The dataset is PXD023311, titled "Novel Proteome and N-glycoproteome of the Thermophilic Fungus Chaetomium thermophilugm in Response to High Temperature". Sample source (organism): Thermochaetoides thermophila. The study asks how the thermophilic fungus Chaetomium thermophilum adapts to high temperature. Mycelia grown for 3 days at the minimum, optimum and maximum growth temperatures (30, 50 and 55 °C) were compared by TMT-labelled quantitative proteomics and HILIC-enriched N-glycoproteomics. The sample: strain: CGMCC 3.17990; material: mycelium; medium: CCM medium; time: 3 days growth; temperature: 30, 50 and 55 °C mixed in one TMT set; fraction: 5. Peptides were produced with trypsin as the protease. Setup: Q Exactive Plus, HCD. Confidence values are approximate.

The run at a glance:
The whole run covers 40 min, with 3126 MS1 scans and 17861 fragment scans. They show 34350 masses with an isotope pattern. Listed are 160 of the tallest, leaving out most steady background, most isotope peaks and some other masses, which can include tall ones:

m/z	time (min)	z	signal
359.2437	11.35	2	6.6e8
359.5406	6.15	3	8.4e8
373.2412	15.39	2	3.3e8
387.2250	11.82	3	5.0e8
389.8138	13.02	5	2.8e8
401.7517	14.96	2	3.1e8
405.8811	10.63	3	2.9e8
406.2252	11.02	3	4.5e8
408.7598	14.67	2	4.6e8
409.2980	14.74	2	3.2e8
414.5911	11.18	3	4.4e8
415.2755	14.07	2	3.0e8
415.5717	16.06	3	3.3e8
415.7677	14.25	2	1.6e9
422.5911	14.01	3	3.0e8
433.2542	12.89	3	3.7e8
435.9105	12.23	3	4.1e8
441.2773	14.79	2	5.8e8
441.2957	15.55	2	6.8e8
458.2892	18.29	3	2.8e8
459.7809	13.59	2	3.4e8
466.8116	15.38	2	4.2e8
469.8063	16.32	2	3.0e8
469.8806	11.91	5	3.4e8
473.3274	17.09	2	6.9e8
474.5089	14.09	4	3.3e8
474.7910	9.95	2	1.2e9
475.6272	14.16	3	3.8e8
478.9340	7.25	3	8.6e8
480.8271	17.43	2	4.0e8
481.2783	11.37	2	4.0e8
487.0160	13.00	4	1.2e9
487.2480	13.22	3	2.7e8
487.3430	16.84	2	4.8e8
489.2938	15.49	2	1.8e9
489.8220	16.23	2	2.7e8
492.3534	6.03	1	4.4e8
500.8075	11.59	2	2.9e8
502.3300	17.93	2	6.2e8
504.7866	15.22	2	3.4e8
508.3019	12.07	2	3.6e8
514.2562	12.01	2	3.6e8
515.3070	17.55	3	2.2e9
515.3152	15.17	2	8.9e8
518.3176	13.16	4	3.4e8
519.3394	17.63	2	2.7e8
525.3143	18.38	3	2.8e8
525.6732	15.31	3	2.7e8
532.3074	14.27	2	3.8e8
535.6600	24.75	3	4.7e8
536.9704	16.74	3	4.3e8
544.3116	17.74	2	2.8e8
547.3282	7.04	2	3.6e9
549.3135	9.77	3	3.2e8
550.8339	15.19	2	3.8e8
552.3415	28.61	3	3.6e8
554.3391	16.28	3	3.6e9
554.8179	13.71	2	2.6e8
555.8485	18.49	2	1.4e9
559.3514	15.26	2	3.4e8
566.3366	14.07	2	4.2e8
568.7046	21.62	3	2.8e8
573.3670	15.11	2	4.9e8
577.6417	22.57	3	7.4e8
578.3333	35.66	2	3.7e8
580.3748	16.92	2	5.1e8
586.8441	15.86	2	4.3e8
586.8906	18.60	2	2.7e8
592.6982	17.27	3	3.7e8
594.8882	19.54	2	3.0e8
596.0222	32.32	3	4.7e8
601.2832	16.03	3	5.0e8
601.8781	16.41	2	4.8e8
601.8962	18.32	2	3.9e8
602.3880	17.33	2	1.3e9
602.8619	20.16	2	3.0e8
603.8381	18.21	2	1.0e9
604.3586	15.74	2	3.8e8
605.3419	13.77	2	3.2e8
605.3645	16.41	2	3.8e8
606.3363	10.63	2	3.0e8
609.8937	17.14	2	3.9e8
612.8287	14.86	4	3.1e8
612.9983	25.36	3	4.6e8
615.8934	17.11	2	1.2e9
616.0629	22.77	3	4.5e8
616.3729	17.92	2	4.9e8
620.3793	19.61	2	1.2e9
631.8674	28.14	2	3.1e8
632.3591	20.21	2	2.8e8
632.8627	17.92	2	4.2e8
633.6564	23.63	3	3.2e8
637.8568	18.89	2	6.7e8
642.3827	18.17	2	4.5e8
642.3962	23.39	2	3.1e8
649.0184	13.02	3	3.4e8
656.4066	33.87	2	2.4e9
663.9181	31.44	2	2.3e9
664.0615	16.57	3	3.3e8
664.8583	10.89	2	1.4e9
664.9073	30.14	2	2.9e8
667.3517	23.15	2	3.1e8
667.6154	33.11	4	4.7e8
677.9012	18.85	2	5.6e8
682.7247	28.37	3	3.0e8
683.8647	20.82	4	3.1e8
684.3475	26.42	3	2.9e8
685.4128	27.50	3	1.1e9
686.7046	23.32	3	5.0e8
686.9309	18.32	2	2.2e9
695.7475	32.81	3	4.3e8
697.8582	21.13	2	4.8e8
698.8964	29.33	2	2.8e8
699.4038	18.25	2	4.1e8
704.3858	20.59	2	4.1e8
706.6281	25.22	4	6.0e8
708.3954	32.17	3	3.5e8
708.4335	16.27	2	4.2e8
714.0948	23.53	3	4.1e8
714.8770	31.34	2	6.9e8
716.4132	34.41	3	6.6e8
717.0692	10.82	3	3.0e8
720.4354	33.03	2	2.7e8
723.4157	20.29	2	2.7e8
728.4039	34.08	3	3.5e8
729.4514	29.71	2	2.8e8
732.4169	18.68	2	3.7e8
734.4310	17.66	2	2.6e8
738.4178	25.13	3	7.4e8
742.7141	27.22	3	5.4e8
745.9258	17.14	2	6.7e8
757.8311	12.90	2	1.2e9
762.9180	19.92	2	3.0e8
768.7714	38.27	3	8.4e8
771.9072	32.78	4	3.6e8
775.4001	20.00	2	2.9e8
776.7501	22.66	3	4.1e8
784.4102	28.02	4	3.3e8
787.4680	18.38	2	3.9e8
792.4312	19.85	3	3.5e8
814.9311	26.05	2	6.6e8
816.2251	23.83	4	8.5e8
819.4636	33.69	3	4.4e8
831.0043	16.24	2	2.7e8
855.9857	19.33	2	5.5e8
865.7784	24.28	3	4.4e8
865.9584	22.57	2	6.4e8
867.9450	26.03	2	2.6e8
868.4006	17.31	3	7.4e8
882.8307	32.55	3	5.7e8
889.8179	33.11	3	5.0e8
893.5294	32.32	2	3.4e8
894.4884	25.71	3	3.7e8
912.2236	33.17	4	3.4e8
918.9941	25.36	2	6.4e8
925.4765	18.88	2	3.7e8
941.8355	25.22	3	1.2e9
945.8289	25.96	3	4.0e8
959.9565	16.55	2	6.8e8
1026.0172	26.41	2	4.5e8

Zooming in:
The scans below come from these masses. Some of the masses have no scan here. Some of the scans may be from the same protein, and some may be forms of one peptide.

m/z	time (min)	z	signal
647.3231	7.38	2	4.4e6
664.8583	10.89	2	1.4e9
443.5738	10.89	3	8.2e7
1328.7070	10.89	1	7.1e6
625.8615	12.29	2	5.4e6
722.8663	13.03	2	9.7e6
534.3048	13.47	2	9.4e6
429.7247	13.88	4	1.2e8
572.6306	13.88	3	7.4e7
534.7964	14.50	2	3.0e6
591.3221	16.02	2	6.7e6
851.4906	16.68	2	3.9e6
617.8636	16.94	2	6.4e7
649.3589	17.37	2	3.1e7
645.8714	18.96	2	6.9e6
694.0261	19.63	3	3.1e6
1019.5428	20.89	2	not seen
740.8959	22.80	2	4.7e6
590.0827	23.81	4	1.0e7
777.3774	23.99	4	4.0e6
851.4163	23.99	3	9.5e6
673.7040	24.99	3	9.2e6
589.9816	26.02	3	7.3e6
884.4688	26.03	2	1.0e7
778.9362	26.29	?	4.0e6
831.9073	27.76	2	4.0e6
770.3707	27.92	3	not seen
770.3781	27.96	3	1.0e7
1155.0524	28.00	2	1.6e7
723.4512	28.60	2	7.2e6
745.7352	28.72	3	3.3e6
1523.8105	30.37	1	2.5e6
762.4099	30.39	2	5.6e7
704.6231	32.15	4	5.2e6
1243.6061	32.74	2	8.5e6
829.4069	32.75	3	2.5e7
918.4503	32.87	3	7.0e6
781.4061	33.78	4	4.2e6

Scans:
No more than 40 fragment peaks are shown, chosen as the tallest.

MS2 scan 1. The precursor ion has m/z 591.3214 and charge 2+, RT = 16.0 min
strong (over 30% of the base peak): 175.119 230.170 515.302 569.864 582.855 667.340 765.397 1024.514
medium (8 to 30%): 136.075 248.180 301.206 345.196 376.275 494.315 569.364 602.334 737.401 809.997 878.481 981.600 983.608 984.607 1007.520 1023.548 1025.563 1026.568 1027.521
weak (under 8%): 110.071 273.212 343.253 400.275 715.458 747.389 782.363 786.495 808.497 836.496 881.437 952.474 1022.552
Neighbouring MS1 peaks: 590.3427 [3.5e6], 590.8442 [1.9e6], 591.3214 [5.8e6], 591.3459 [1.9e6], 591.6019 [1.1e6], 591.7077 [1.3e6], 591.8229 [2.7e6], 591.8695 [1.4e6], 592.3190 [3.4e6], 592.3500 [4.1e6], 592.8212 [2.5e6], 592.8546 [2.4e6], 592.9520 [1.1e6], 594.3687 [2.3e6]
Labelled peaks: 175.119 y1 +R; 667.340 y5; 782.363 y6 +D; 881.437 y7 +V; 301.206 b1 +(+229.16)-A; 400.275 b2 +V; 515.302 b3 +D; 602.334 b4 +S; 765.397 b5 +Y; 878.481 b6 +I; 1007.520 b7 +E; 747.389 b5-H2O; 273.212 a1; 737.401 a5; 136.075 Imm-Y; 230.170 tag ion
Best hit: (+229.16)-AVDSYIER [99%]
Protein: Glucoamylase (CTHT_0002240, G0RZA2, Chaetomium thermophilum)

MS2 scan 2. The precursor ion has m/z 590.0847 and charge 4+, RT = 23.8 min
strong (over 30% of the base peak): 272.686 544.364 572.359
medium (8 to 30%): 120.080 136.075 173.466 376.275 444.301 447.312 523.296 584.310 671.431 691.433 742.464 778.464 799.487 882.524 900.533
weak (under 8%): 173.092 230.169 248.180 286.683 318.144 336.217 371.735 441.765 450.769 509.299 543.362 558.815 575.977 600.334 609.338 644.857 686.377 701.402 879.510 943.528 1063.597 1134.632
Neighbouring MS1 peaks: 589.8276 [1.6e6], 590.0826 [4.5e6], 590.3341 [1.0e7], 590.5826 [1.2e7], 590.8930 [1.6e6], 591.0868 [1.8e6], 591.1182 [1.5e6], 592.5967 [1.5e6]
Labelled peaks: 376.275 y1 +K(+229.16); 447.312 y2 +A; 544.364 y3 +P; 272.686 y3^2; 691.433 y4 +F; 778.464 y5 +S; 879.510 y6 +T; 444.301 b2 +(+229.16)-TL; 572.359 b3 +Q; 671.431 b4 +V; 742.464 b5 +A; 799.487 b6 +G; 900.533 b7 +T; 1063.597 b8 +Y; 1134.632 b9 +A; 882.524 b7-H2O; 173.092 int AT; 120.080 Imm-F; 136.075 Imm-Y; 230.169 tag ion
Best hit: (+229.16)-TLQVAGTYATATATSFPAK(+229.16) [99%]
Protein: Glucoamylase (CTHT_0002240, G0RZA2, Chaetomium thermophilum)

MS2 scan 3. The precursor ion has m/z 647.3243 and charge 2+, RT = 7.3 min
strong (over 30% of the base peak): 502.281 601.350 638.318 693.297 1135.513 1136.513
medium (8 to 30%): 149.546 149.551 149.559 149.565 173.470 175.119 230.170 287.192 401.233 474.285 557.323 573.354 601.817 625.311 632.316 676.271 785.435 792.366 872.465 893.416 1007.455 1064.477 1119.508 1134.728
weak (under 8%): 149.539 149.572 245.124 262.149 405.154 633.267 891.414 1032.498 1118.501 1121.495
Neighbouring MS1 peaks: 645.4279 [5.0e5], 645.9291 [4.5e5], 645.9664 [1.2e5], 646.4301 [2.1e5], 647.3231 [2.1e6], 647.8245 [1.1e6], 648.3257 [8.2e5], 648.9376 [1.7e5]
Labelled peaks: 175.119 y1 +R; 262.149 y2 +S; 693.297 y6; 792.366 y7 +V; 893.416 y8 +T; 1007.455 y9 +N; 287.192 b1 +(+229.16)-G; 401.233 b2 +N; 502.281 b3 +T; 601.350 b4 +V; 785.435 b6 +PS; 872.465 b7 +S; 1032.498 b8 +C(+57.02); 245.124 y2-NH3; 405.154 y3-NH3; 676.271 y6-NH3; 474.285 a3; 573.354 a4; 638.318 precursor-H2O^2; 230.170 tag ion
Best hit: (+229.16)-GNTVPSSC(+57.02)SR [99%]
Protein: Glucoamylase (CTHT_0002240, G0RZA2, Chaetomium thermophilum)

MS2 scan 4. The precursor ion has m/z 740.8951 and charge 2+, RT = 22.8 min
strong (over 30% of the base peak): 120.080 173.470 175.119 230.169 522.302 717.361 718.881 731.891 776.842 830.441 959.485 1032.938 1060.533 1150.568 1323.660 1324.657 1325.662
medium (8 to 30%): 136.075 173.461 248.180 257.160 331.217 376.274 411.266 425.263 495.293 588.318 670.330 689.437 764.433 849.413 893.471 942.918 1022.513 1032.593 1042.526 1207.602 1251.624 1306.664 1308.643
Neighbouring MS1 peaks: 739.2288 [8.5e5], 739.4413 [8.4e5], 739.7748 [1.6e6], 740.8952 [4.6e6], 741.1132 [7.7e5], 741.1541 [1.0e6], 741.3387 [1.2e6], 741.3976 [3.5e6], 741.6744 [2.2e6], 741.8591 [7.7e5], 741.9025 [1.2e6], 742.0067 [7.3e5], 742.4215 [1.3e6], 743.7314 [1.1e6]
Labelled peaks: 175.119 y1 +R; 522.302 y4 +TFV; 764.433 y6 +IE; 893.471 y7 +E; 1022.513 y8 +E; 1150.568 y9 +Q; 331.217 b1 +(+229.16)-T; 588.318 b3 +QE; 717.361 b4 +E; 830.441 b5 +I; 959.485 b6 +E; 1060.533 b7 +T; 1207.602 b8 +F; 1306.664 b9 +V; 257.160 y2-NH3; 1042.526 b7-H2O; 731.891 precursor-H2O^2; 120.080 Imm-F; 230.169 tag ion
Best hit: (+229.16)-TQEEIETFVR [99%]
Protein: Uncharacterized protein (CTHT_0001040, G0RYY7, Chaetomium thermophilum)

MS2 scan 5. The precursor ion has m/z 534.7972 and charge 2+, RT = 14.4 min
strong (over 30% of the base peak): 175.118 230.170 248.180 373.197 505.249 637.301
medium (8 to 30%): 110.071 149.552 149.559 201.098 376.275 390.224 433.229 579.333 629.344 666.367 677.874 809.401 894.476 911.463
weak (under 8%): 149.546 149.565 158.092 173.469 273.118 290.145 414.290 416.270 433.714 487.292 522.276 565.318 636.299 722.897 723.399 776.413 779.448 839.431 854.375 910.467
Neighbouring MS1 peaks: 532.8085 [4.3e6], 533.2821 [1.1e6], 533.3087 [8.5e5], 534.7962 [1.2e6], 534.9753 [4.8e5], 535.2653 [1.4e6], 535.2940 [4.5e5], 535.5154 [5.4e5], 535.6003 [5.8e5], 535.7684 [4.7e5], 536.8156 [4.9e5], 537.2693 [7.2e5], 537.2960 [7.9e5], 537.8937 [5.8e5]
Labelled peaks: 175.118 y1 +R; 290.145 y2 +N(+0.98); 416.270 b2 +(+229.16)-SV; 579.333 b3 +Y; 666.367 b4 +S; 779.448 b5 +I; 894.476 b6 +N(+0.98); 158.092 y1-NH3; 273.118 y2-NH3; 636.299 y5-NH3; 230.170 tag ion
Best hit: (+229.16)-SVYSIN(+0.98)R [99%]
Protein: Glucoamylase (CTHT_0002240, G0RZA2, Chaetomium thermophilum)

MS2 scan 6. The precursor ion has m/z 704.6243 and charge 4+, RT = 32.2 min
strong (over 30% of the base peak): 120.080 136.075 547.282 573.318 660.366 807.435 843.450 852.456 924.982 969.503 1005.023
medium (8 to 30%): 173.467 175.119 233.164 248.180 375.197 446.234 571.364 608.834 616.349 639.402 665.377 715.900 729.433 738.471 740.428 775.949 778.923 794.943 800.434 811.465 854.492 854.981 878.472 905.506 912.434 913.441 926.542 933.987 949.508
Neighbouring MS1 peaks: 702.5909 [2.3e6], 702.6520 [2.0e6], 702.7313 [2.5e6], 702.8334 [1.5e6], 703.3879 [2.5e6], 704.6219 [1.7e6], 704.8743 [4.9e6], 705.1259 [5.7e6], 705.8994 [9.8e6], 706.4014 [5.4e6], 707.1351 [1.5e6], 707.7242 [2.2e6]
Labelled peaks: 175.119 y1 +R; 375.197 y3 +AE; 446.234 y4 +A; 547.282 y5 +T; 660.366 y6 +I; 807.435 y7 +F; 878.472 y8 +A; 949.508 y9 +A; 573.318 b4; 854.492 b7 +PIA; 608.834 b10^2 +APH(+57.02); 665.377 b11^2 +L; 715.900 b12^2 +T; 852.456 b14^2 +WS; 933.987 b15^2 +Y; 969.503 b16^2 +A; 1005.023 b17^2 +A; 843.450 b14-H2O^2; 924.982 b15-H2O^2; 120.080 Imm-F; 136.075 Imm-Y
Best hit: (+229.16)-NTGAPIAAPH(+57.02)LTWSYAAFITAAER [70%] or other [30%]
Protein: Glucoamylase (CTHT_0002240, G0RZA2, Chaetomium thermophilum), if the peptide is right

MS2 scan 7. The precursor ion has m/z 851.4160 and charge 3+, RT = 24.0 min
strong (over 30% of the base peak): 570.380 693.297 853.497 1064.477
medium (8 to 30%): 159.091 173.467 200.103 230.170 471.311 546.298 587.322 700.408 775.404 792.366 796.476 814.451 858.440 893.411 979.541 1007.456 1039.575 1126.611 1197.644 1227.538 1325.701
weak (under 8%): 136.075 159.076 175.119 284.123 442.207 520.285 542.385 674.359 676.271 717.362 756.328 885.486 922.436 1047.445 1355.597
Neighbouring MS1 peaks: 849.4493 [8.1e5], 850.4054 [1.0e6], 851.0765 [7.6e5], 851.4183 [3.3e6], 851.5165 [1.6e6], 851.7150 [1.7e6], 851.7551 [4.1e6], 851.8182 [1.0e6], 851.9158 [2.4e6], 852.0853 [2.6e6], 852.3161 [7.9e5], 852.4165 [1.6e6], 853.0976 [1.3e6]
Compared with scan 3, this peptide measures about 1258.59 Da heavier. Shared peaks include that scan's y1, y6, y7, y8 and y9.
Labelled peaks: 175.119 y1 +R; 693.297 y6; 792.366 y7 +V; 893.411 y8 +T; 1007.456 y9 +N; 1064.477 y10 +G; 1227.538 y11 +Y; 1355.597 y12 +Q; 471.311 b3 +(+229.16)-AGI; 570.380 b4 +V; 796.476 b6 +PE; 853.497 b7 +G; 1039.575 b8 +W; 1126.611 b9 +S; 1197.644 b10 +A; 1325.701 b11 +Q; 676.271 y6-NH3; 1047.445 y10-NH3; 542.385 a4; 159.076 int SA; 200.103 int AQ; 284.123 int PEG; 136.075 Imm-Y; 159.091 Imm-W; 230.170 tag ion
Best hit: (+229.16)-AGIVPEGWSAQYGNTVPSSC(+57.02)SR [99%]
Protein: Glucoamylase (CTHT_0002240, G0RZA2, Chaetomium thermophilum)

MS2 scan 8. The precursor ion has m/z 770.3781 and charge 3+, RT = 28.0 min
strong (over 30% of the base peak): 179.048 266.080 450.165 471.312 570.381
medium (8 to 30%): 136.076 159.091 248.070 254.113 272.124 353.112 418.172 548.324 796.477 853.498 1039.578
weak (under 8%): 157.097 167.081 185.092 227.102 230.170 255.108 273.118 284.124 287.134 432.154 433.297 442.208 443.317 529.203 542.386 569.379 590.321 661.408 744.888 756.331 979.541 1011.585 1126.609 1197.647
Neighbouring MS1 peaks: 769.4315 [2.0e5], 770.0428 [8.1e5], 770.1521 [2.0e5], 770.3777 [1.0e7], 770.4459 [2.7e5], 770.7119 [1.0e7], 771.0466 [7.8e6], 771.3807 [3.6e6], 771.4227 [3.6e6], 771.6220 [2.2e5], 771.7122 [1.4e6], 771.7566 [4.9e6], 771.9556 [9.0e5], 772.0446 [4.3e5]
Against scan 7, this peptide measures about 243.11 Da lighter. Recurring here: scan 7's b3, b4, b6, b7, b8, b9 and b10.
Labelled peaks: 179.048 y1 +C(+57.02); 266.080 y2 +S; 353.112 y3 +S; 450.165 y4 +P; 471.312 b3 +(+229.16)-AGI; 570.381 b4 +V; 796.477 b6 +PE; 853.498 b7 +G; 1039.578 b8 +W; 1126.609 b9 +S; 1197.647 b10 +A; 248.070 y2-H2O; 432.154 y4-H2O; 443.317 a3; 542.386 a4; 1011.585 a8; 157.097 int PS-CO; 167.081 int PS-H2O; 185.092 int PS; 227.102 int PE; 254.113 int PSS-H2O; 255.108 int GNT-H2O; 272.124 int PSS; 273.118 int GNT; 284.124 int PEG; 287.134 int SAQ; 136.076 Imm-Y; 159.091 Imm-W; 230.170 tag ion
Best hit: (+229.16)-AGIVPEGWSAQYGNTVPSSC(+57.02) [90%]
Protein: Glucoamylase (CTHT_0002240, G0RZA2, Chaetomium thermophilum)

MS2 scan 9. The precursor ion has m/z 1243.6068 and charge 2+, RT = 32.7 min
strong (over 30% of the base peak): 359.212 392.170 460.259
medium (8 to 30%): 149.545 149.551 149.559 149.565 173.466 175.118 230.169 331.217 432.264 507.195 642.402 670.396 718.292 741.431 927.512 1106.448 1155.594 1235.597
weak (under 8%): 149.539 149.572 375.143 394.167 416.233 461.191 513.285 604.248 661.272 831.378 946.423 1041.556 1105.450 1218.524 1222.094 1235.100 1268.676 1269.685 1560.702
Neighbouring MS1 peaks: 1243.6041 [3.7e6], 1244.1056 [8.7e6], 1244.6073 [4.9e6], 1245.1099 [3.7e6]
Labelled peaks: 175.118 y1 +R; 392.170 y3 +GC(+57.02); 507.195 y4 +N(+0.98); 604.248 y5 +P; 661.272 y6 +G; 718.292 y7 +G; 831.378 y8 +I; 1105.450 y10 +C(+57.02)N; 1218.524 y11 +L; 359.212 b1 +(+229.16)-E; 460.259 b2 +T; 670.396 b4 +PI; 741.431 b5 +A; 927.512 b6 +W; 1041.556 b7 +N; 1155.594 b8 +N; 1268.676 b9 +L; 375.143 y3-NH3; 331.217 a1; 432.264 a2; 642.402 a4; 1235.100 precursor-NH3^2; 230.169 tag ion; 1106.448 y10 13C; 1269.685 b9 13C
Best hit: (+229.16)-ETPIAWNNLLC(+57.02)NIGGPN(+0.98)GC(+57.02)R [99%]
Protein: Glucoamylase (CTHT_0002240, G0RZA2, Chaetomium thermophilum)

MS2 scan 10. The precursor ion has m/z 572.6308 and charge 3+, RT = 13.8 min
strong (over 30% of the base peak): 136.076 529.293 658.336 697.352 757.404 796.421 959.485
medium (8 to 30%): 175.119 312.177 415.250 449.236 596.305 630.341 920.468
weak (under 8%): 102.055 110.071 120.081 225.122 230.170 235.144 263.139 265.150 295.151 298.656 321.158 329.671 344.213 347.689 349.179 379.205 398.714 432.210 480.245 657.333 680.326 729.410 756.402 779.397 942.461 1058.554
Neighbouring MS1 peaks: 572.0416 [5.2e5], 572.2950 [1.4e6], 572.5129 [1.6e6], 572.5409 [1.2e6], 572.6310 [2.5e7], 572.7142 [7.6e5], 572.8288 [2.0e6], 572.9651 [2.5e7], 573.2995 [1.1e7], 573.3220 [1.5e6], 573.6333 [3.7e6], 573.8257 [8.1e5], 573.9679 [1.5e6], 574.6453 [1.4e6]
Labelled peaks: 175.119 y1 +R; 312.177 y2 +H; 449.236 y3 +H; 225.122 y3^2; 596.305 y4 +F; 298.656 y4^2; 697.352 y5 +T; 349.179 y5^2; 796.421 y6 +V; 398.714 y6^2; 959.485 y7 +Y; 480.245 y7^2; 1058.554 y8 +V; 344.213 b1 +(+229.16)-N; 415.250 b2 +A; 529.293 b3 +N; 658.336 b4 +E; 757.404 b5 +V; 920.468 b6 +Y; 295.151 y2-NH3; 432.210 y3-NH3; 680.326 y5-NH3; 779.397 y6-NH3; 942.461 y7-NH3; 630.341 a4; 729.410 a5; 235.144 int VY-CO; 263.139 int VY; 102.055 Imm-E; 110.071 Imm-H; 120.081 Imm-F; 136.076 Imm-Y; 230.170 tag ion
Best hit: (+229.16)-NANEVYVTFHHR [99%]
Protein: Glucoamylase (CTHT_0002240, G0RZA2, Chaetomium thermophilum)

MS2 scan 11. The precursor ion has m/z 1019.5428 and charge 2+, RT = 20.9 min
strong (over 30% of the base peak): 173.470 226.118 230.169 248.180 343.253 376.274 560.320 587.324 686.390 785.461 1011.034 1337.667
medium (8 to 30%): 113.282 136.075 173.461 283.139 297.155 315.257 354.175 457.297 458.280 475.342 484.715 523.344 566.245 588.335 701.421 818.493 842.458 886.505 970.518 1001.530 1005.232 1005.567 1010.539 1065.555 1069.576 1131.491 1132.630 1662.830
Labelled peaks: 376.274 y1 +K(+229.16); 475.342 y2 +V; 818.493 y6; 1065.555 y8 +C(+57.02)S; 1337.667 y11 +GTN; 343.253 b1 +(+229.16)-I; 457.297 b3 +GG; 588.335 b4 +M; 701.421 b5 +I; 315.257 a1; 1010.539 precursor-H2O^2; 1011.034 precursor-NH3^2; 230.169 tag ion
Best hit: (+229.16)-IGGMIGTNC(+57.02)SGTNAVK(+229.16) [99%]
Protein: D-lactate dehydrogenase (cytochrome) (CTHT_0012930, G0S1A7, Chaetomium thermophilum)

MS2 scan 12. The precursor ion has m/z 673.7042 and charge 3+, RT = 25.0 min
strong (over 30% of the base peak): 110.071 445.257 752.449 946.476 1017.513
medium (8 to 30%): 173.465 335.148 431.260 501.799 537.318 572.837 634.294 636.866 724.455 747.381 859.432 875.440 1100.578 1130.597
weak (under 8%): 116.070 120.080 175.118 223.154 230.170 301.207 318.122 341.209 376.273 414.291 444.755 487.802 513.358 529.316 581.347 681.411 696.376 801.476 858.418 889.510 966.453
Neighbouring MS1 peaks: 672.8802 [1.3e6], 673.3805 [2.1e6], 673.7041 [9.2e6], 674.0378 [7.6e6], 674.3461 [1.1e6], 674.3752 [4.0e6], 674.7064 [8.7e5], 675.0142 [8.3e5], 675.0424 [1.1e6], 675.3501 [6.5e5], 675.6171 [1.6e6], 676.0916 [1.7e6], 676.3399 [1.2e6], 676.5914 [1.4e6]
Labelled peaks: 175.118 y1 +R; 335.148 y2 +C(+57.02); 634.294 y5 +GLE; 747.381 y6 +L; 875.440 y7 +Q; 946.476 y8 +A; 1017.513 y9 +A; 1130.597 y10 +L; 301.207 b1 +(+229.16)-A; 414.291 b2 +L; 513.358 b3 +V; 681.411 b5 +E(-18.01)G; 752.449 b6 +A; 889.510 b7 +H; 445.257 b7^2; 501.799 b8^2 +L; 537.318 b9^2 +A; 572.837 b10^2 +A; 636.866 b11^2 +Q; 318.122 y2-NH3; 858.418 y7-NH3; 724.455 a6; 110.071 Imm-H; 230.170 tag ion
Best hit: (+229.16)-ALVE(-18.01)GAHLAAQLGLEC(+57.02)R [90%]
Protein: Glucoamylase (CTHT_0002240, G0RZA2, Chaetomium thermophilum)

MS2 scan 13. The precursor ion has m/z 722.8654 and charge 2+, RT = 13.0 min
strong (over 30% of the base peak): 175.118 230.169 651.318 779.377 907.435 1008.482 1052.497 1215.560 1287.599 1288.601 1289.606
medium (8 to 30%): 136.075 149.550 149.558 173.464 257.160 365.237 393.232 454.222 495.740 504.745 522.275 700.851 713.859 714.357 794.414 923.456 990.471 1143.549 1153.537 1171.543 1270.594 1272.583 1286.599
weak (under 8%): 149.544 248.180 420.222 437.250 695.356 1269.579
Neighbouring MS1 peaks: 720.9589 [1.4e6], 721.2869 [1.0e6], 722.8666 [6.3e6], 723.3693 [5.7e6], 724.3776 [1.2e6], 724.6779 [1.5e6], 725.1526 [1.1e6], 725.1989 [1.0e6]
Labelled peaks: 175.118 y1 +R; 437.250 y3 +YV; 794.414 y6 +QQT; 923.456 y7 +E; 1052.497 y8 +E; 393.232 b1 +(+229.16)-Y; 522.275 b2 +E; 651.318 b3 +E; 779.377 b4 +Q; 907.435 b5 +Q; 1008.482 b6 +T; 1171.543 b7 +Y; 257.160 y2-NH3; 420.222 y3-NH3; 990.471 b6-H2O; 1153.537 b7-H2O; 365.237 a1; 1143.549 a7; 713.859 precursor-H2O^2; 714.357 precursor-NH3^2; 136.075 Imm-Y; 230.169 tag ion
Best hit: (+229.16)-YEEQQTYVR [99%]
Protein: Uncharacterized protein (CTHT_0063150, G0SEB4, Chaetomium thermophilum)

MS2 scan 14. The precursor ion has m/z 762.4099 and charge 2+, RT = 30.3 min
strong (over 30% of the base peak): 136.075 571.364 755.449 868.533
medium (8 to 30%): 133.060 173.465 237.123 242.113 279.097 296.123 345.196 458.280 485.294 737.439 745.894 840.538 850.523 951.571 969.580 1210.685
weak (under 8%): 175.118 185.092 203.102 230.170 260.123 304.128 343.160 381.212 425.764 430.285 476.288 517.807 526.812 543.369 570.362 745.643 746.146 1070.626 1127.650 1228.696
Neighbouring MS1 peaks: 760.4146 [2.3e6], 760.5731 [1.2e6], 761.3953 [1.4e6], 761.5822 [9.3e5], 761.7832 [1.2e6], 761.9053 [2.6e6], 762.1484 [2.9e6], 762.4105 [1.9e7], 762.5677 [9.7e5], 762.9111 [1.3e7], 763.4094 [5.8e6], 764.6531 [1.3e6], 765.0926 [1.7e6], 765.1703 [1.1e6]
Labelled peaks: 133.060 y1 +N; 296.123 y2 +Y; 345.196 b1 +(+229.16)-D; 458.280 b2 +L; 571.364 b3 +L; 755.449 b5 +PS; 868.533 b6 +I; 969.580 b7 +T; 1070.626 b8 +T; 1127.650 b9 +G; 1228.696 b10 +T; 279.097 y2-NH3; 737.439 b5-H2O; 850.523 b6-H2O; 951.571 b7-H2O; 1210.685 b10-H2O; 430.285 a2; 543.369 a3; 840.538 a6; 185.092 int PS; 203.102 int TT; 242.113 int TTG-H2O; 260.123 int TTG; 136.075 Imm-Y; 230.170 tag ion
Best hit: (+229.16)-DLLPSITTGTYN [99%]
Protein: Glucoamylase (CTHT_0002240, G0RZA2, Chaetomium thermophilum)

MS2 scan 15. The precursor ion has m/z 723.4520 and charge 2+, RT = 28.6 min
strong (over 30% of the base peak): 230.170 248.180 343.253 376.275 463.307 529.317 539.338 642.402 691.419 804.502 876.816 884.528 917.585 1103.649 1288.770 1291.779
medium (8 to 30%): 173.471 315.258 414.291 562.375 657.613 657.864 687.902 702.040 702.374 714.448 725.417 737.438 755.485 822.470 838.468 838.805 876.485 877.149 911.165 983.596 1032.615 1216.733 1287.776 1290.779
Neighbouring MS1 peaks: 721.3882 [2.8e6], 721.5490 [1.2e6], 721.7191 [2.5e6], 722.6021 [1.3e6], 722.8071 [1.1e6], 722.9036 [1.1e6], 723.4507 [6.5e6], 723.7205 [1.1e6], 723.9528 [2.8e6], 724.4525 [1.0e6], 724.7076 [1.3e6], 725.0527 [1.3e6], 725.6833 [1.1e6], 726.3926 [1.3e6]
Labelled peaks: 376.275 y1 +K(+229.16); 463.307 y2 +S; 562.375 y3 +V; 691.419 y4 +E; 804.502 y5 +I; 917.585 y6 +I; 1032.615 y7 +D; 1103.649 y8 +A; 343.253 b1 +(+229.16)-L; 414.291 b2 +A; 529.317 b3 +D; 642.402 b4 +I; 755.485 b5 +I; 884.528 b6 +E; 983.596 b7 +V; 315.258 a1; 714.448 precursor-H2O^2; 230.170 tag ion
Best hit: (+229.16)-LADIIEVSK(+229.16) [99%]
Protein: D-lactate dehydrogenase (cytochrome) (CTHT_0012930, G0S1A7, Chaetomium thermophilum)

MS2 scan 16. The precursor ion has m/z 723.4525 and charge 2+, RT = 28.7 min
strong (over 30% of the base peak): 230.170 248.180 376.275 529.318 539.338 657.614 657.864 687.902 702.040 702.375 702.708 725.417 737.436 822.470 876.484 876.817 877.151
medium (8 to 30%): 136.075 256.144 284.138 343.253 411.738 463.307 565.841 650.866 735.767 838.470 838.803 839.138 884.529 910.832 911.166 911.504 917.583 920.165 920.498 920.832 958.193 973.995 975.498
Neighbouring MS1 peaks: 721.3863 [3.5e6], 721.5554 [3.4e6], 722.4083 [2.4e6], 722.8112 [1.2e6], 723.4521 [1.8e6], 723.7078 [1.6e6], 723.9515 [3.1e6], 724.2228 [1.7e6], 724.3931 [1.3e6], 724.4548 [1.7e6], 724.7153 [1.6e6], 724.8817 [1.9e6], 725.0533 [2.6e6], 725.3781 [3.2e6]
The same precursor as scan 15 and at about the same time. The peaks in common include scan 15's b1, b3, b6, y1, y2 and y6.
Labelled peaks: 376.275 y1 +K(+229.16); 463.307 y2 +S; 917.583 y6; 343.253 b1 +(+229.16)-L; 529.318 b3 +AD; 884.529 b6 +IIE; 230.170 tag ion
Best hit: (+229.16)-LADIIEVSK(+229.16) [90%]
Protein: D-lactate dehydrogenase (cytochrome) (CTHT_0012930, G0S1A7, Chaetomium thermophilum)

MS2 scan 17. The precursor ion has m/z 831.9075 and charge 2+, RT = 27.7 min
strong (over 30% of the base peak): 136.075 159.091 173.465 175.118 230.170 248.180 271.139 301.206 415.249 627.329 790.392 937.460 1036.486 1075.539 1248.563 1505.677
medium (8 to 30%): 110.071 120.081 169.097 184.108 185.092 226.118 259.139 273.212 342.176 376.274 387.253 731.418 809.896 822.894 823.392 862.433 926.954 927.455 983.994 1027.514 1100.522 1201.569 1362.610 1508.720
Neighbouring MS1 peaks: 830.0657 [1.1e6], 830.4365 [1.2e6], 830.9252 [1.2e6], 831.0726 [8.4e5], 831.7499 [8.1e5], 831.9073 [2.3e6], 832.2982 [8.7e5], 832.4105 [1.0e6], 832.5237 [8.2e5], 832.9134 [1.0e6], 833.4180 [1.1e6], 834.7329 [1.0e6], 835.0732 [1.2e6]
Labelled peaks: 175.118 y1 +R; 1036.486 y7; 1248.563 y9 +PD; 1362.610 y10 +N; 301.206 b1 +(+229.16)-A; 415.249 b2 +N; 627.329 b4 +PD; 790.392 b5 +Y; 937.460 b6 +F; 1100.522 b7 +Y; 1201.569 b8 +T; 259.139 y2-NH3; 273.212 a1; 387.253 a2; 823.392 precursor-NH3^2; 120.081 Imm-F; 136.075 Imm-Y; 159.091 Imm-W; 230.170 tag ion
Best hit: (+229.16)-ANPDYFYTWTR [99%]
Protein: Glucoamylase (CTHT_0002240, G0RZA2, Chaetomium thermophilum)

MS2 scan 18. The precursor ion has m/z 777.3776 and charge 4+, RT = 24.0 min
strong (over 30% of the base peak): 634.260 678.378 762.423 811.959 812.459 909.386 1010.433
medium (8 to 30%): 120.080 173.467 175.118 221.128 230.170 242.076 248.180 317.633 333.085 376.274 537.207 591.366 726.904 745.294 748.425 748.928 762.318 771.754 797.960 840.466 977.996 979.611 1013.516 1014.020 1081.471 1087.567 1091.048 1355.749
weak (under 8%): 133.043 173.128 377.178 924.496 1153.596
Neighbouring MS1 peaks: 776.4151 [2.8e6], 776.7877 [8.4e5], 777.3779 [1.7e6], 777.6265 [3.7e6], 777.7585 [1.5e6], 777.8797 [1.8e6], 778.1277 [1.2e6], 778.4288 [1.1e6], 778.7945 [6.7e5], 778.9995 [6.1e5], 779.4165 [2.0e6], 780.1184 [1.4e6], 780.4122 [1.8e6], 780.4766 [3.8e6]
Labelled peaks: 175.118 y1 +R; 377.178 y3 +SD; 537.207 y4 +C(+57.02); 634.260 y5 +P; 317.633 y5^2; 762.318 y6 +Q; 909.386 y7 +F; 1010.433 y8 +T; 1081.471 y9 +A; 979.611 b7; 1355.749 b10 +NFD; 678.378 b10^2; 726.904 b11^2 +P; 762.423 b12^2 +A; 811.959 b13^2 +V; 840.466 b14^2 +G; 977.996 b16^2 +C(+57.02)D; 1013.516 b17^2 +A; 745.294 y6-NH3; 1091.048 b19-NH3^2; 333.085 int GC(+57.02)D; 120.080 Imm-F; 133.043 Imm-C(cam); 230.170 tag ion; 812.459 b13^2 13C; 1014.020 b17^2 13C
Best hit: (+229.16)-SILVSIHNFDPAVGC(+57.02)DAATFQPC(+57.02)SDR [99%]
Protein: Glucoamylase (CTHT_0002240, G0RZA2, Chaetomium thermophilum)

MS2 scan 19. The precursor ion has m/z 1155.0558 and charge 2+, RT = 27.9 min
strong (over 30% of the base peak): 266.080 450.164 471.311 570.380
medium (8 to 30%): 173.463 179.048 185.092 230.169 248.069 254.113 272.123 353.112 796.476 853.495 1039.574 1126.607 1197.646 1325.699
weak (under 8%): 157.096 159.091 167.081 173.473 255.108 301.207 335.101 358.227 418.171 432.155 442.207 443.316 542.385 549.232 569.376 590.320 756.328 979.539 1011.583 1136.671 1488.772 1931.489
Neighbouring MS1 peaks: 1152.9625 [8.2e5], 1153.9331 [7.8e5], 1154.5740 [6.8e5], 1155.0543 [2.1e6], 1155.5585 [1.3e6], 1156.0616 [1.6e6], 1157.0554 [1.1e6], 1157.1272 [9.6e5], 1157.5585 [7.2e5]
Same neutral mass as scan 8, at another charge and at about the same time. The peaks in common include scan 8's b7, b8, b9, b10, y1, y2, y3 and y4.
Labelled peaks: 179.048 y1 +C(+57.02); 266.080 y2 +S; 353.112 y3 +S; 450.164 y4 +P; 549.232 y5 +V; 301.207 b1 +(+229.16)-A; 358.227 b2 +G; 471.311 b3 +I; 570.380 b4 +V; 796.476 b6 +PE; 853.495 b7 +G; 1039.574 b8 +W; 1126.607 b9 +S; 1197.646 b10 +A; 1325.699 b11 +Q; 1488.772 b12 +Y; 248.069 y2-H2O; 335.101 y3-H2O; 432.155 y4-H2O; 443.316 a3; 542.385 a4; 1011.583 a8; 157.096 int PS-CO; 167.081 int PS-H2O; 185.092 int PS; 254.113 int PSS-H2O; 272.123 int PSS; 159.091 Imm-W; 230.169 tag ion
Best hit: (+229.16)-AGIVPEGWSAQYGNTVPSSC(+57.02) [99%]
Protein: Glucoamylase (CTHT_0002240, G0RZA2, Chaetomium thermophilum)

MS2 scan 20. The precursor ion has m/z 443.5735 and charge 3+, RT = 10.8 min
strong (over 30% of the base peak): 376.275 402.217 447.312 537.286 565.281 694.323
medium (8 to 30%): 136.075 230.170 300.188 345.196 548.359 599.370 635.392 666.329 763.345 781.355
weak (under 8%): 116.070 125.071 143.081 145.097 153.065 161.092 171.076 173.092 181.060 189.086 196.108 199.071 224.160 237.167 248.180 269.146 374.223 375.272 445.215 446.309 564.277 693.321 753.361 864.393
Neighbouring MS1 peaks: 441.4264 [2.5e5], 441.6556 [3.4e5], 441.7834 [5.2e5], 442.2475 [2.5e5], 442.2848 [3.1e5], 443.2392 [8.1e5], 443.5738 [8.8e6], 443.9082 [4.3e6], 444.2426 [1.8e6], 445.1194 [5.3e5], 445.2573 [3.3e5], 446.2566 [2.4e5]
Labelled peaks: 376.275 y1 +K(+229.16); 447.312 y2 +A; 224.160 y2^2; 548.359 y3 +T; 635.392 y4 +S; 345.196 b1 +(+229.16)-N(+0.98); 402.217 b2 +G; 565.281 b3 +Y; 694.323 b4 +E; 781.355 b5 +S; 763.345 b5-H2O; 864.393 b6-H2O; 374.223 a2; 537.286 a3; 666.329 a4; 753.361 a5; 145.097 int TA-CO; 161.092 int ST-CO; 171.076 int ST-H2O; 173.092 int TA; 189.086 int ST; 136.075 Imm-Y; 230.170 tag ion
Best hit: (+229.16)-N(+0.98)GYESTAK(+229.16) [99%]
Protein: Glucoamylase (CTHT_0002240, G0RZA2, Chaetomium thermophilum)

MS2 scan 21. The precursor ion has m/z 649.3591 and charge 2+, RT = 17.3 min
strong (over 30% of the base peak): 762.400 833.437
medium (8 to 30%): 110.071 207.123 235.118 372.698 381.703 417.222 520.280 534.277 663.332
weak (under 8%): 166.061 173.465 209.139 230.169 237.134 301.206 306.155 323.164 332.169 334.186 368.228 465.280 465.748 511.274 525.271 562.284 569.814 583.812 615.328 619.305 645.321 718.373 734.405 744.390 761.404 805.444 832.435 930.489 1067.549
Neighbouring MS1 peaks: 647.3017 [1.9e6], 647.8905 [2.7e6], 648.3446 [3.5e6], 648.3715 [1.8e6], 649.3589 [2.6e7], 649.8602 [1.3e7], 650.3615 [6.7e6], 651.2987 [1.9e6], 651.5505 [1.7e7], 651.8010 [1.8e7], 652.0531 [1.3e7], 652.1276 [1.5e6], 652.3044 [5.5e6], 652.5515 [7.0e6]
Labelled peaks: 368.228 y3 +HVL; 465.280 y4 +P; 301.206 b1 +(+229.16)-A; 562.284 b3 +C(+57.02)T; 663.332 b4 +T; 762.400 b5 +V; 833.437 b6 +A; 930.489 b7 +P; 1067.549 b8 +H; 534.277 b8^2; 583.812 b9^2 +V; 645.321 b4-H2O; 744.390 b5-H2O; 525.271 b8-H2O^2; 734.405 a5; 805.444 a6; 207.123 int PH-CO; 209.139 int HV-CO; 235.118 int PH; 237.134 int HV; 306.155 int APH; 334.186 int PHV; 110.071 Imm-H; 230.169 tag ion
Best hit: (+229.16)-AC(+57.02)TTVAPHVL [99%]
Protein: Glucoamylase (CTHT_0002240, G0RZA2, Chaetomium thermophilum)

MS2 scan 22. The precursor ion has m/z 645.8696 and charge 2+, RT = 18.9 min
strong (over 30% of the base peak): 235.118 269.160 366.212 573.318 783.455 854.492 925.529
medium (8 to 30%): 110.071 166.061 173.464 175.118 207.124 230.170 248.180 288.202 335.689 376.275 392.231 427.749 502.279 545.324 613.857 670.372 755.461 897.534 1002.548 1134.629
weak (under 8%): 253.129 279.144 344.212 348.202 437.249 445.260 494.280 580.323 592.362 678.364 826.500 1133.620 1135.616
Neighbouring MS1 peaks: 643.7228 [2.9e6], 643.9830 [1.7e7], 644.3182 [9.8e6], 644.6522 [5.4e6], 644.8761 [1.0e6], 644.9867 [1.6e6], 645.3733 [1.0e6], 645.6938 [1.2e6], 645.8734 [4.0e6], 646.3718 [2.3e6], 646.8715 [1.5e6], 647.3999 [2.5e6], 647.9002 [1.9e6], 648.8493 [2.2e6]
Labelled peaks: 269.160 y2 +HL; 366.212 y3 +P; 437.249 y4 +A; 344.212 b1 +(+229.16)-N; 445.260 b2 +T; 502.279 b3 +G; 573.318 b4 +A; 670.372 b5 +P; 783.455 b6 +I; 854.492 b7 +A; 925.529 b8 +A; 580.323 b10^2 +PH; 348.202 y3-H2O; 545.324 a4; 755.461 a6; 826.500 a7; 897.534 a8; 207.124 int PH-CO; 235.118 int PH; 110.071 Imm-H; 230.170 tag ion
Best hit: (+229.16)-NTGAPIAAPHL [99%]
Protein: Glucoamylase (CTHT_0002240, G0RZA2, Chaetomium thermophilum)

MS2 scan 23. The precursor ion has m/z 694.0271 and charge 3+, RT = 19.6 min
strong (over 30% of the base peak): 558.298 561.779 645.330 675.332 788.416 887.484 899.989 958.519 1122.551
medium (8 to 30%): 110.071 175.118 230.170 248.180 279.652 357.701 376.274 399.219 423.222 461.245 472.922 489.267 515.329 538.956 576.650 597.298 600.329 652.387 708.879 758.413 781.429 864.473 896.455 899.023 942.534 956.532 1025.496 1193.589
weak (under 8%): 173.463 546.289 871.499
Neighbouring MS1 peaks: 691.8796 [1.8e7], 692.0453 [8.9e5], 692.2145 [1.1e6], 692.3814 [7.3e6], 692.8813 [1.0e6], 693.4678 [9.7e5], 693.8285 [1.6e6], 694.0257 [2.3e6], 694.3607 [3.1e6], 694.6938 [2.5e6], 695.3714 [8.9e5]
Labelled peaks: 175.118 y1 +R; 515.329 y5; 652.387 y6 +H; 781.429 y7 +E; 896.455 y8 +D; 1025.496 y9 +E; 1122.551 y10 +P; 561.779 y10^2; 1193.589 y11 +A; 597.298 y11^2; 489.267 b2 +(+229.16)-C(+57.02)V; 546.289 b3 +G; 675.332 b4 +E; 788.416 b5 +L; 887.484 b6 +V; 958.519 b7 +A; 110.071 Imm-H; 230.170 tag ion
Best hit: (+229.16)-C(+57.02)VGELVAPEDEHGVAIR [99%]
Protein: Trafficking protein particle complex subunit 12 (CTHT_0035990, G0S734, Chaetomium thermophilum)

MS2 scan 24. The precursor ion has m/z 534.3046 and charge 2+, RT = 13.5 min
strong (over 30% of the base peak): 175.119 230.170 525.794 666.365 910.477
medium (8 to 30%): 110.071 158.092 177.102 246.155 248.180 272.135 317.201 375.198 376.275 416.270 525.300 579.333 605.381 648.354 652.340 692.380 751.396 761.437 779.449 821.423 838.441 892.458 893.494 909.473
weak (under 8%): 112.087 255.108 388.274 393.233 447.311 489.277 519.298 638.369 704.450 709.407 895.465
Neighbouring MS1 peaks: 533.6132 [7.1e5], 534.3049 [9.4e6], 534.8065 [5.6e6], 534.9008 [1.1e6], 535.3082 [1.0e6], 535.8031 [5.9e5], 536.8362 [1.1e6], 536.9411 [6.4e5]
Against scan 5, this peptide measures about 0.99 Da lighter. The peaks in common include scan 5's b2, b3, b4, b5 and y1. Shifted by that mass: that scan's b6 to 893.494.
Labelled peaks: 175.119 y1 +R; 489.277 y4 +SIN; 652.340 y5 +Y; 317.201 b1 +(+229.16)-S; 416.270 b2 +V; 579.333 b3 +Y; 666.365 b4 +S; 779.449 b5 +I; 893.494 b6 +N; 158.092 y1-NH3; 272.135 y2-NH3; 648.354 b4-H2O; 761.437 b5-H2O; 388.274 a2; 638.369 a4; 525.300 precursor-H2O^2; 525.794 precursor-NH3^2; 112.087 Imm-R-NH3; 230.170 tag ion
Best hit: (+229.16)-SVYSINR [99%]
Protein: Glucoamylase (CTHT_0002240, G0RZA2, Chaetomium thermophilum)

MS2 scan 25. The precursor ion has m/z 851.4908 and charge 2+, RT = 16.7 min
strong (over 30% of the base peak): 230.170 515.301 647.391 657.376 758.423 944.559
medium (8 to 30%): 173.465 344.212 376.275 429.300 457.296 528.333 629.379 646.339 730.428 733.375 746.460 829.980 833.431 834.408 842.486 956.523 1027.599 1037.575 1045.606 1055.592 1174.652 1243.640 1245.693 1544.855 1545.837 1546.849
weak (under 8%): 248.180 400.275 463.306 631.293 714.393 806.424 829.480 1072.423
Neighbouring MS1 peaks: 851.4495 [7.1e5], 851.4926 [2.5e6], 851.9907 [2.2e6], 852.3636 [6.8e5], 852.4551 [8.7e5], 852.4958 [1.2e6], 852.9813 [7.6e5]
Labelled peaks: 376.275 y1 +K(+229.16); 463.306 y2 +S; 647.391 y4 +PS; 746.460 y5 +V; 944.559 y7 +PT; 1045.606 y8 +T; 1174.652 y9 +E; 1245.693 y10 +A; 344.212 b1 +(+229.16)-N; 457.296 b2 +L; 528.333 b3 +A; 657.376 b4 +E; 758.423 b5 +T; 956.523 b7 +PT; 1055.592 b8 +V; 629.379 y4-H2O; 1027.599 y8-H2O; 1037.575 b8-H2O; 429.300 a2; 730.428 a5; 842.486 precursor-H2O^2; 230.170 tag ion
Best hit: (+229.16)-NLAETPTVPSSK(+229.16) [99%]
Protein: Uncharacterized protein (CTHT_0063150, G0SEB4, Chaetomium thermophilum)

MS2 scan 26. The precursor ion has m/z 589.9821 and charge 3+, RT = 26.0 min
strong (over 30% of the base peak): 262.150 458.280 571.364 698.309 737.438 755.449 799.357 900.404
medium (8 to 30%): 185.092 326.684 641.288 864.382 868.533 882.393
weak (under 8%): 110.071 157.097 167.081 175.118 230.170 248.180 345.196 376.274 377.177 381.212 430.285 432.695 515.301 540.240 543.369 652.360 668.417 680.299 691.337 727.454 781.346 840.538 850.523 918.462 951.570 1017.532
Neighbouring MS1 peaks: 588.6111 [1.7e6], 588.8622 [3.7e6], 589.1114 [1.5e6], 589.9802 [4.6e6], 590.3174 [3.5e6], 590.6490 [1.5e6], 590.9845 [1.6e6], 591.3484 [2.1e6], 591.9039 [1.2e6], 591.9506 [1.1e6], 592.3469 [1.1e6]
Compared with scan 14, the neutral mass is about 244.12 Da heavier. The peaks in common include scan 14's b1, b2, b3, b5 and b6. Moved by the same mass: that scan's y1 to 377.177 (y3 here), y2 to 540.240 (y4 here).
Labelled peaks: 175.118 y1 +R; 262.150 y2 +S; 377.177 y3 +N(+0.98); 540.240 y4 +Y; 641.288 y5 +T; 698.309 y6 +G; 799.357 y7 +T; 900.404 y8 +T; 345.196 b1 +(+229.16)-D; 458.280 b2 +L; 571.364 b3 +L; 668.417 b4 +P; 755.449 b5 +S; 868.533 b6 +I; 680.299 y6-H2O; 781.346 y7-H2O; 882.393 y8-H2O; 737.438 b5-H2O; 850.523 b6-H2O; 951.570 b7-H2O; 430.285 a2; 543.369 a3; 727.454 a5; 840.538 a6; 157.097 int PS-CO; 167.081 int PS-H2O; 185.092 int PS; 230.170 tag ion
Best hit: (+229.16)-DLLPSITTGTYN(+0.98)SR [99%]
Protein: Glucoamylase (CTHT_0002240, G0RZA2, Chaetomium thermophilum)

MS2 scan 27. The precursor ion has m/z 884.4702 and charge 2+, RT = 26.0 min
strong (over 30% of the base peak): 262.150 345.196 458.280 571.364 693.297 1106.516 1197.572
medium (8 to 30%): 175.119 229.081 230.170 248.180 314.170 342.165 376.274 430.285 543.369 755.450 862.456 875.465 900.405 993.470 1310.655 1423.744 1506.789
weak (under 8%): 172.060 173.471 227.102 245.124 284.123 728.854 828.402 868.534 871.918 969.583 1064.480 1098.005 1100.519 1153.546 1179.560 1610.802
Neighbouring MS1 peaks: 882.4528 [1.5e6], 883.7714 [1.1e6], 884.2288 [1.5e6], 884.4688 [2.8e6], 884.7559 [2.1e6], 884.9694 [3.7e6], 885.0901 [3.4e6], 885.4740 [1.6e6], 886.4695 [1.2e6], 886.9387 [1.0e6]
Same neutral mass as scan 26, in a different charge state and at about the same time. Recurring here: that scan's b1, b2, b3, b5, b6, y1, y2 and y8.
Labelled peaks: 175.119 y1 +R; 262.150 y2 +S; 900.405 y8; 1100.519 y10 +SI; 1197.572 y11 +P; 1310.655 y12 +L; 1423.744 y13 +L; 345.196 b1 +(+229.16)-D; 458.280 b2 +L; 571.364 b3 +L; 755.450 b5 +PS; 868.534 b6 +I; 969.583 b7 +T; 1506.789 b12; 245.124 y2-NH3; 1179.560 y11-H2O; 430.285 a2; 543.369 a3; 875.465 precursor-H2O^2; 230.170 tag ion
Best hit: (+229.16)-DLLPSITTGTYN(+0.98)SR [99%]
Protein: Glucoamylase (CTHT_0002240, G0RZA2, Chaetomium thermophilum)

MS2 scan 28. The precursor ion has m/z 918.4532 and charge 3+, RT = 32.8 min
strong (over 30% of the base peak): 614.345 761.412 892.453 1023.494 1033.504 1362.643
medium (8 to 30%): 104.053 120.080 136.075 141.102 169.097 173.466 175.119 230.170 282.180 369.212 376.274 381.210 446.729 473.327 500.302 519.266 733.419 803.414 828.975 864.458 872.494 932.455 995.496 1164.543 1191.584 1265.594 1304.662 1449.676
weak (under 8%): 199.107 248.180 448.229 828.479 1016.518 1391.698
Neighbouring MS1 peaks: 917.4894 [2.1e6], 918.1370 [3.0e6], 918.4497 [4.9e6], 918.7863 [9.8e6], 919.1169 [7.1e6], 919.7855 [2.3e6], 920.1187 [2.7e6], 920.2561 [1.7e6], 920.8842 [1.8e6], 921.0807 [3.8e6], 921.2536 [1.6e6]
Labelled peaks: 175.119 y1 +R; 448.229 y3 +SW; 519.266 y4 +A; 803.414 y7 +GNI; 932.455 y8 +E; 1033.504 y9 +T; 1164.543 y10 +M; 1265.594 y11 +T; 1362.643 y12 +P; 1449.676 y13 +S; 500.302 b3 +(+229.16)-AAQ; 614.345 b4 +N; 761.412 b5 +F; 892.453 b6 +M; 1023.494 b7 +M; 1191.584 b9 +PA; 1304.662 b10 +L; 1391.698 b11 +S; 733.419 a5; 864.458 a6; 995.496 a7; 141.102 int PA-CO; 169.097 int PA; 199.107 int PT; 282.180 int PAL; 369.212 int PALS; 104.053 Imm-M; 120.080 Imm-F; 230.170 tag ion
Best hit: (+229.16)-AAQNFMMPALSPTMTEGNIASWR [99%]
Protein: Pyruvate dehydrogenase complex protein X component, mitochondrial (CTHT_0025050, G0S5Q0, Chaetomium thermophilum)

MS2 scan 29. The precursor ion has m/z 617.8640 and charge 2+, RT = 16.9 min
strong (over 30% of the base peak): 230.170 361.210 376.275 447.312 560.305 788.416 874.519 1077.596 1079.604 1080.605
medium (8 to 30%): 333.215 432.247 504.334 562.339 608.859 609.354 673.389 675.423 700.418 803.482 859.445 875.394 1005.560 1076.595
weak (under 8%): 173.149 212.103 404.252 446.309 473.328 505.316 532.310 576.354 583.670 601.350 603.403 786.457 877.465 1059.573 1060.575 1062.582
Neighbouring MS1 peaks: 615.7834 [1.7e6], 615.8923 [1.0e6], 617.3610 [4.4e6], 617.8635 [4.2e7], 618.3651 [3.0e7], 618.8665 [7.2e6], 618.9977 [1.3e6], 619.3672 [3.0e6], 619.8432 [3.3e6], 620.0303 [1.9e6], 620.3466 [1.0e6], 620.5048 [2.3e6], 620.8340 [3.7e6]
Labelled peaks: 376.275 y1 +K(+229.16); 447.312 y2 +A; 562.339 y3 +D; 675.423 y4 +L; 803.482 y5 +Q; 874.519 y6 +A; 361.210 b1 +(+229.16)-M; 432.247 b2 +A; 560.305 b3 +Q; 673.389 b4 +L; 788.416 b5 +D; 859.445 b6 +A; 786.457 y5-NH3; 333.215 a1; 404.252 a2; 532.310 a3; 608.859 precursor-H2O^2; 609.354 precursor-NH3^2; 230.170 tag ion
Best hit: (+229.16)-MAQLDAK(+229.16) [99%]
Protein: Lactose permease-like protein (CTHT_0055680, G0SC27, Chaetomium thermophilum)

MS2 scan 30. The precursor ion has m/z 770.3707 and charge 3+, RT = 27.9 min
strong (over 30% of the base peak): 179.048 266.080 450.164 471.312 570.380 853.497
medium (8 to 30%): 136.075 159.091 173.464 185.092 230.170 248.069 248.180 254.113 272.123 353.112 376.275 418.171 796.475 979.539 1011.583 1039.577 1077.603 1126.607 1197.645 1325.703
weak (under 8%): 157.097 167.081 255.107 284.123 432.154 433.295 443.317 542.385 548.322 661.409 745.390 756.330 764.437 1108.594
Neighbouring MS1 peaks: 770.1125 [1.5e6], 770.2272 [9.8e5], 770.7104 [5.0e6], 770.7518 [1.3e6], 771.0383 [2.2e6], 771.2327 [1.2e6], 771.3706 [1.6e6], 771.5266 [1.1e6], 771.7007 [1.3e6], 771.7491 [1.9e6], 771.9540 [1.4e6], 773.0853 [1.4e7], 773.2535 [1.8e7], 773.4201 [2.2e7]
The same neutral mass as scan 19, in a different charge state and at about the same time. The peaks in common include that scan's b8, b9, b10, b11, y1, y2, y3 and y4.
Labelled peaks: 179.048 y1 +C(+57.02); 266.080 y2 +S; 353.112 y3 +S; 450.164 y4 +P; 471.312 b3 +(+229.16)-AGI; 570.380 b4 +V; 796.475 b6 +PE; 853.497 b7 +G; 1039.577 b8 +W; 1126.607 b9 +S; 1197.645 b10 +A; 1325.703 b11 +Q; 248.069 y2-H2O; 432.154 y4-H2O; 1108.594 b9-H2O; 443.317 a3; 542.385 a4; 1011.583 a8; 157.097 int PS-CO; 167.081 int PS-H2O; 185.092 int PS; 254.113 int PSS-H2O; 272.123 int PSS; 284.123 int PEG; 136.075 Imm-Y; 159.091 Imm-W; 230.170 tag ion
Best hit: (+229.16)-AGIVPEGWSAQYGNTVPSSC(+57.02) [99%]
Protein: Glucoamylase (CTHT_0002240, G0RZA2, Chaetomium thermophilum)

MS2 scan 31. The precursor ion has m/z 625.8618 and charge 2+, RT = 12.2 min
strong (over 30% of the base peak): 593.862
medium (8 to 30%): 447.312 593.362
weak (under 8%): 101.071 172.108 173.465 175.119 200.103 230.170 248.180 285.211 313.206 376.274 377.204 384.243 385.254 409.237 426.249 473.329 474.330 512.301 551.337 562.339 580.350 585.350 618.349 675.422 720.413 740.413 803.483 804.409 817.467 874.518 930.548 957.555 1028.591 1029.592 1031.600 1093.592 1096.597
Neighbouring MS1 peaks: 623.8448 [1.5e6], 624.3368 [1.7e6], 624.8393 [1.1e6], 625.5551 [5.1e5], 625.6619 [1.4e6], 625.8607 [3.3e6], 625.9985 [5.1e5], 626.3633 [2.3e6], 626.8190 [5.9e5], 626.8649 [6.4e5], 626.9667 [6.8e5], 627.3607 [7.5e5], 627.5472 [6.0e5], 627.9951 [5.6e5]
Compared with scan 29, this peptide measures about 16.00 Da heavier. Shared peaks include scan 29's y1, y2, y3, y4, y5 and y6. Moved by the same mass: scan 29's b1 to 377.204, b5 to 804.409.
Labelled peaks: 376.274 y1 +K(+229.16); 447.312 y2 +A; 562.339 y3 +D; 675.422 y4 +L; 803.483 y5 +Q; 874.518 y6 +A; 377.204 b1 +(+229.16)-M(+15.99); 804.409 b5; 384.243 b2-CH4SO; 512.301 b3-CH4SO; 740.413 b5-CH4SO; 593.862 precursor-CH4SO^2; 101.071 Imm-Q; 230.170 tag ion
Best hit: (+229.16)-M(+15.99)AQLDAK(+229.16) [90%]
Protein: Lactose permease-like protein (CTHT_0055680, G0SC27, Chaetomium thermophilum)

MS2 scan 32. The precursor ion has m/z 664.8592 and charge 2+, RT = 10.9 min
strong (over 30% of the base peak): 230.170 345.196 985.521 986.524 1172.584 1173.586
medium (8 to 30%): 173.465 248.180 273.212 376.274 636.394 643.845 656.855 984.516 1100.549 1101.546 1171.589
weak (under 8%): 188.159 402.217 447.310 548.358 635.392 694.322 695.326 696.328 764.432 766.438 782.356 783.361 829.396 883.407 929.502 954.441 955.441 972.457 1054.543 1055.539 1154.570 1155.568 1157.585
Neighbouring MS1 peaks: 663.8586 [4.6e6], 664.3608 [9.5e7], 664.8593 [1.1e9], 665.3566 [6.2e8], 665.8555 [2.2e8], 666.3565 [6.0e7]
The same neutral mass as scan 20, at another charge and at about the same time. Recurring here: that scan's b1, b2, b4, y1, y2, y3 and y4.
Labelled peaks: 376.274 y1 +K(+229.16); 447.310 y2 +A; 548.358 y3 +T; 635.392 y4 +S; 764.432 y5 +E; 984.516 y7 +GY; 345.196 b1 +(+229.16)-N(+0.98); 402.217 b2 +G; 694.322 b4 +YE; 230.170 tag ion
Best hit: (+229.16)-N(+0.98)GYESTAK(+229.16) [99%]
Protein: Glucoamylase (CTHT_0002240, G0RZA2, Chaetomium thermophilum)

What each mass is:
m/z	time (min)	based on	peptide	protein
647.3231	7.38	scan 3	(+229.16)-GNTVPSSC(+57.02)SR	Glucoamylase (G0RZA2)
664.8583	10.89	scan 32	(+229.16)-N(+0.98)GYESTAK(+229.16)	Glucoamylase (G0RZA2)
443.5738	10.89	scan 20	(+229.16)-N(+0.98)GYESTAK(+229.16)	Glucoamylase (G0RZA2)
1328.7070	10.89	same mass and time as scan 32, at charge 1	(+229.16)-N(+0.98)GYESTAK(+229.16)	Glucoamylase (G0RZA2)
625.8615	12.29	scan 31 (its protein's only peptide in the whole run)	(+229.16)-M(+15.99)AQLDAK(+229.16)	Lactose permease-like protein (G0SC27) (rests on one peptide)
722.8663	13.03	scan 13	(+229.16)-YEEQQTYVR	Uncharacterized protein (G0SEB4)
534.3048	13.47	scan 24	(+229.16)-SVYSINR	Glucoamylase (G0RZA2)
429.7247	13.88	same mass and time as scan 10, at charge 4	(+229.16)-NANEVYVTFHHR	Glucoamylase (G0RZA2)
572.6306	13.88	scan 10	(+229.16)-NANEVYVTFHHR	Glucoamylase (G0RZA2)
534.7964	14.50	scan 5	(+229.16)-SVYSIN(+0.98)R	Glucoamylase (G0RZA2)
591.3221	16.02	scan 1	(+229.16)-AVDSYIER	Glucoamylase (G0RZA2)
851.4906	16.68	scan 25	(+229.16)-NLAETPTVPSSK(+229.16)	Uncharacterized protein (G0SEB4)
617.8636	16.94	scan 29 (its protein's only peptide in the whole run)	(+229.16)-MAQLDAK(+229.16)	Lactose permease-like protein (G0SC27) (rests on one peptide)
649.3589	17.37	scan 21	(+229.16)-AC(+57.02)TTVAPHVL	Glucoamylase (G0RZA2)
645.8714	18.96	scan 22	(+229.16)-NTGAPIAAPHL	Glucoamylase (G0RZA2)
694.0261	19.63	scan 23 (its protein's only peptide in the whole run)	(+229.16)-C(+57.02)VGELVAPEDEHGVAIR	Trafficking protein particle complex subunit 12 (G0S734) (rests on one peptide)
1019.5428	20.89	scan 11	(+229.16)-IGGMIGTNC(+57.02)SGTNAVK(+229.16)	D-lactate dehydrogenase (cytochrome) (G0S1A7)
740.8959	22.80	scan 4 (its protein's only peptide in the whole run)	(+229.16)-TQEEIETFVR	Uncharacterized protein (G0RYY7) (rests on one peptide)
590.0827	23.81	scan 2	(+229.16)-TLQVAGTYATATATSFPAK(+229.16)	Glucoamylase (G0RZA2)
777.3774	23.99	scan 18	(+229.16)-SILVSIHNFDPAVGC(+57.02)DAATFQPC(+57.02)SDR	Glucoamylase (G0RZA2)
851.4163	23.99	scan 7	(+229.16)-AGIVPEGWSAQYGNTVPSSC(+57.02)SR	Glucoamylase (G0RZA2)
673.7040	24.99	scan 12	(+229.16)-ALVE(-18.01)GAHLAAQLGLEC(+57.02)R	Glucoamylase (G0RZA2)
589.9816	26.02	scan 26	(+229.16)-DLLPSITTGTYN(+0.98)SR	Glucoamylase (G0RZA2)
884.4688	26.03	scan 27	(+229.16)-DLLPSITTGTYN(+0.98)SR	Glucoamylase (G0RZA2)
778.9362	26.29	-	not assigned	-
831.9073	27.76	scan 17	(+229.16)-ANPDYFYTWTR	Glucoamylase (G0RZA2)
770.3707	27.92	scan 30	(+229.16)-AGIVPEGWSAQYGNTVPSSC(+57.02)	Glucoamylase (G0RZA2)
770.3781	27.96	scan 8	(+229.16)-AGIVPEGWSAQYGNTVPSSC(+57.02)	Glucoamylase (G0RZA2)
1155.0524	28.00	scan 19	(+229.16)-AGIVPEGWSAQYGNTVPSSC(+57.02)	Glucoamylase (G0RZA2)
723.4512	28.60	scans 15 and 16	(+229.16)-LADIIEVSK(+229.16)	D-lactate dehydrogenase (cytochrome) (G0S1A7)
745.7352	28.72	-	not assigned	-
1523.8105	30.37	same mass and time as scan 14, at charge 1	(+229.16)-DLLPSITTGTYN	Glucoamylase (G0RZA2)
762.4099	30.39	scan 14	(+229.16)-DLLPSITTGTYN	Glucoamylase (G0RZA2)
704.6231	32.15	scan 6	(+229.16)-NTGAPIAAPH(+57.02)LTWSYAAFITAAER (uncertain)	Glucoamylase (G0RZA2), if the peptide is right
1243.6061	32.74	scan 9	(+229.16)-ETPIAWNNLLC(+57.02)NIGGPN(+0.98)GC(+57.02)R	Glucoamylase (G0RZA2)
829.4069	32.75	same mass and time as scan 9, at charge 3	(+229.16)-ETPIAWNNLLC(+57.02)NIGGPN(+0.98)GC(+57.02)R	Glucoamylase (G0RZA2)
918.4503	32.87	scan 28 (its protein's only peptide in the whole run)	(+229.16)-AAQNFMMPALSPTMTEGNIASWR	CTHT_0025050 (rests on one peptide)
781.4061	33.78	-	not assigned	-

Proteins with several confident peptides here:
- Scans 1, 2, 3, 5, 7, 8, 9, 10, 12, 14, 17, 18, 19, 20, 21, 22, 24, 26, 27, 30 and 32: 16 peptides of Glucoamylase (CTHT_0002240, G0RZA2, Chaetomium thermophilum). These scans cover residues 67-94, 110-120, 212-219, 262-288, 319-344, 358-364, 424-437, 476-486, 501-541 and 561-572 of its 667 residues. Scan 6 may belong here too.
- Scans 11, 15 and 16: 2 peptides of D-lactate dehydrogenase (cytochrome) (CTHT_0012930, G0S1A7, Chaetomium thermophilum). These scans cover residues 140-155 and 352-360 of its 465 residues.
- Scans 13 and 25: 2 peptides of Uncharacterized protein (CTHT_0063150, G0SEB4, Chaetomium thermophilum). These scans cover residues 16-27 and 293-301 of its 361 residues.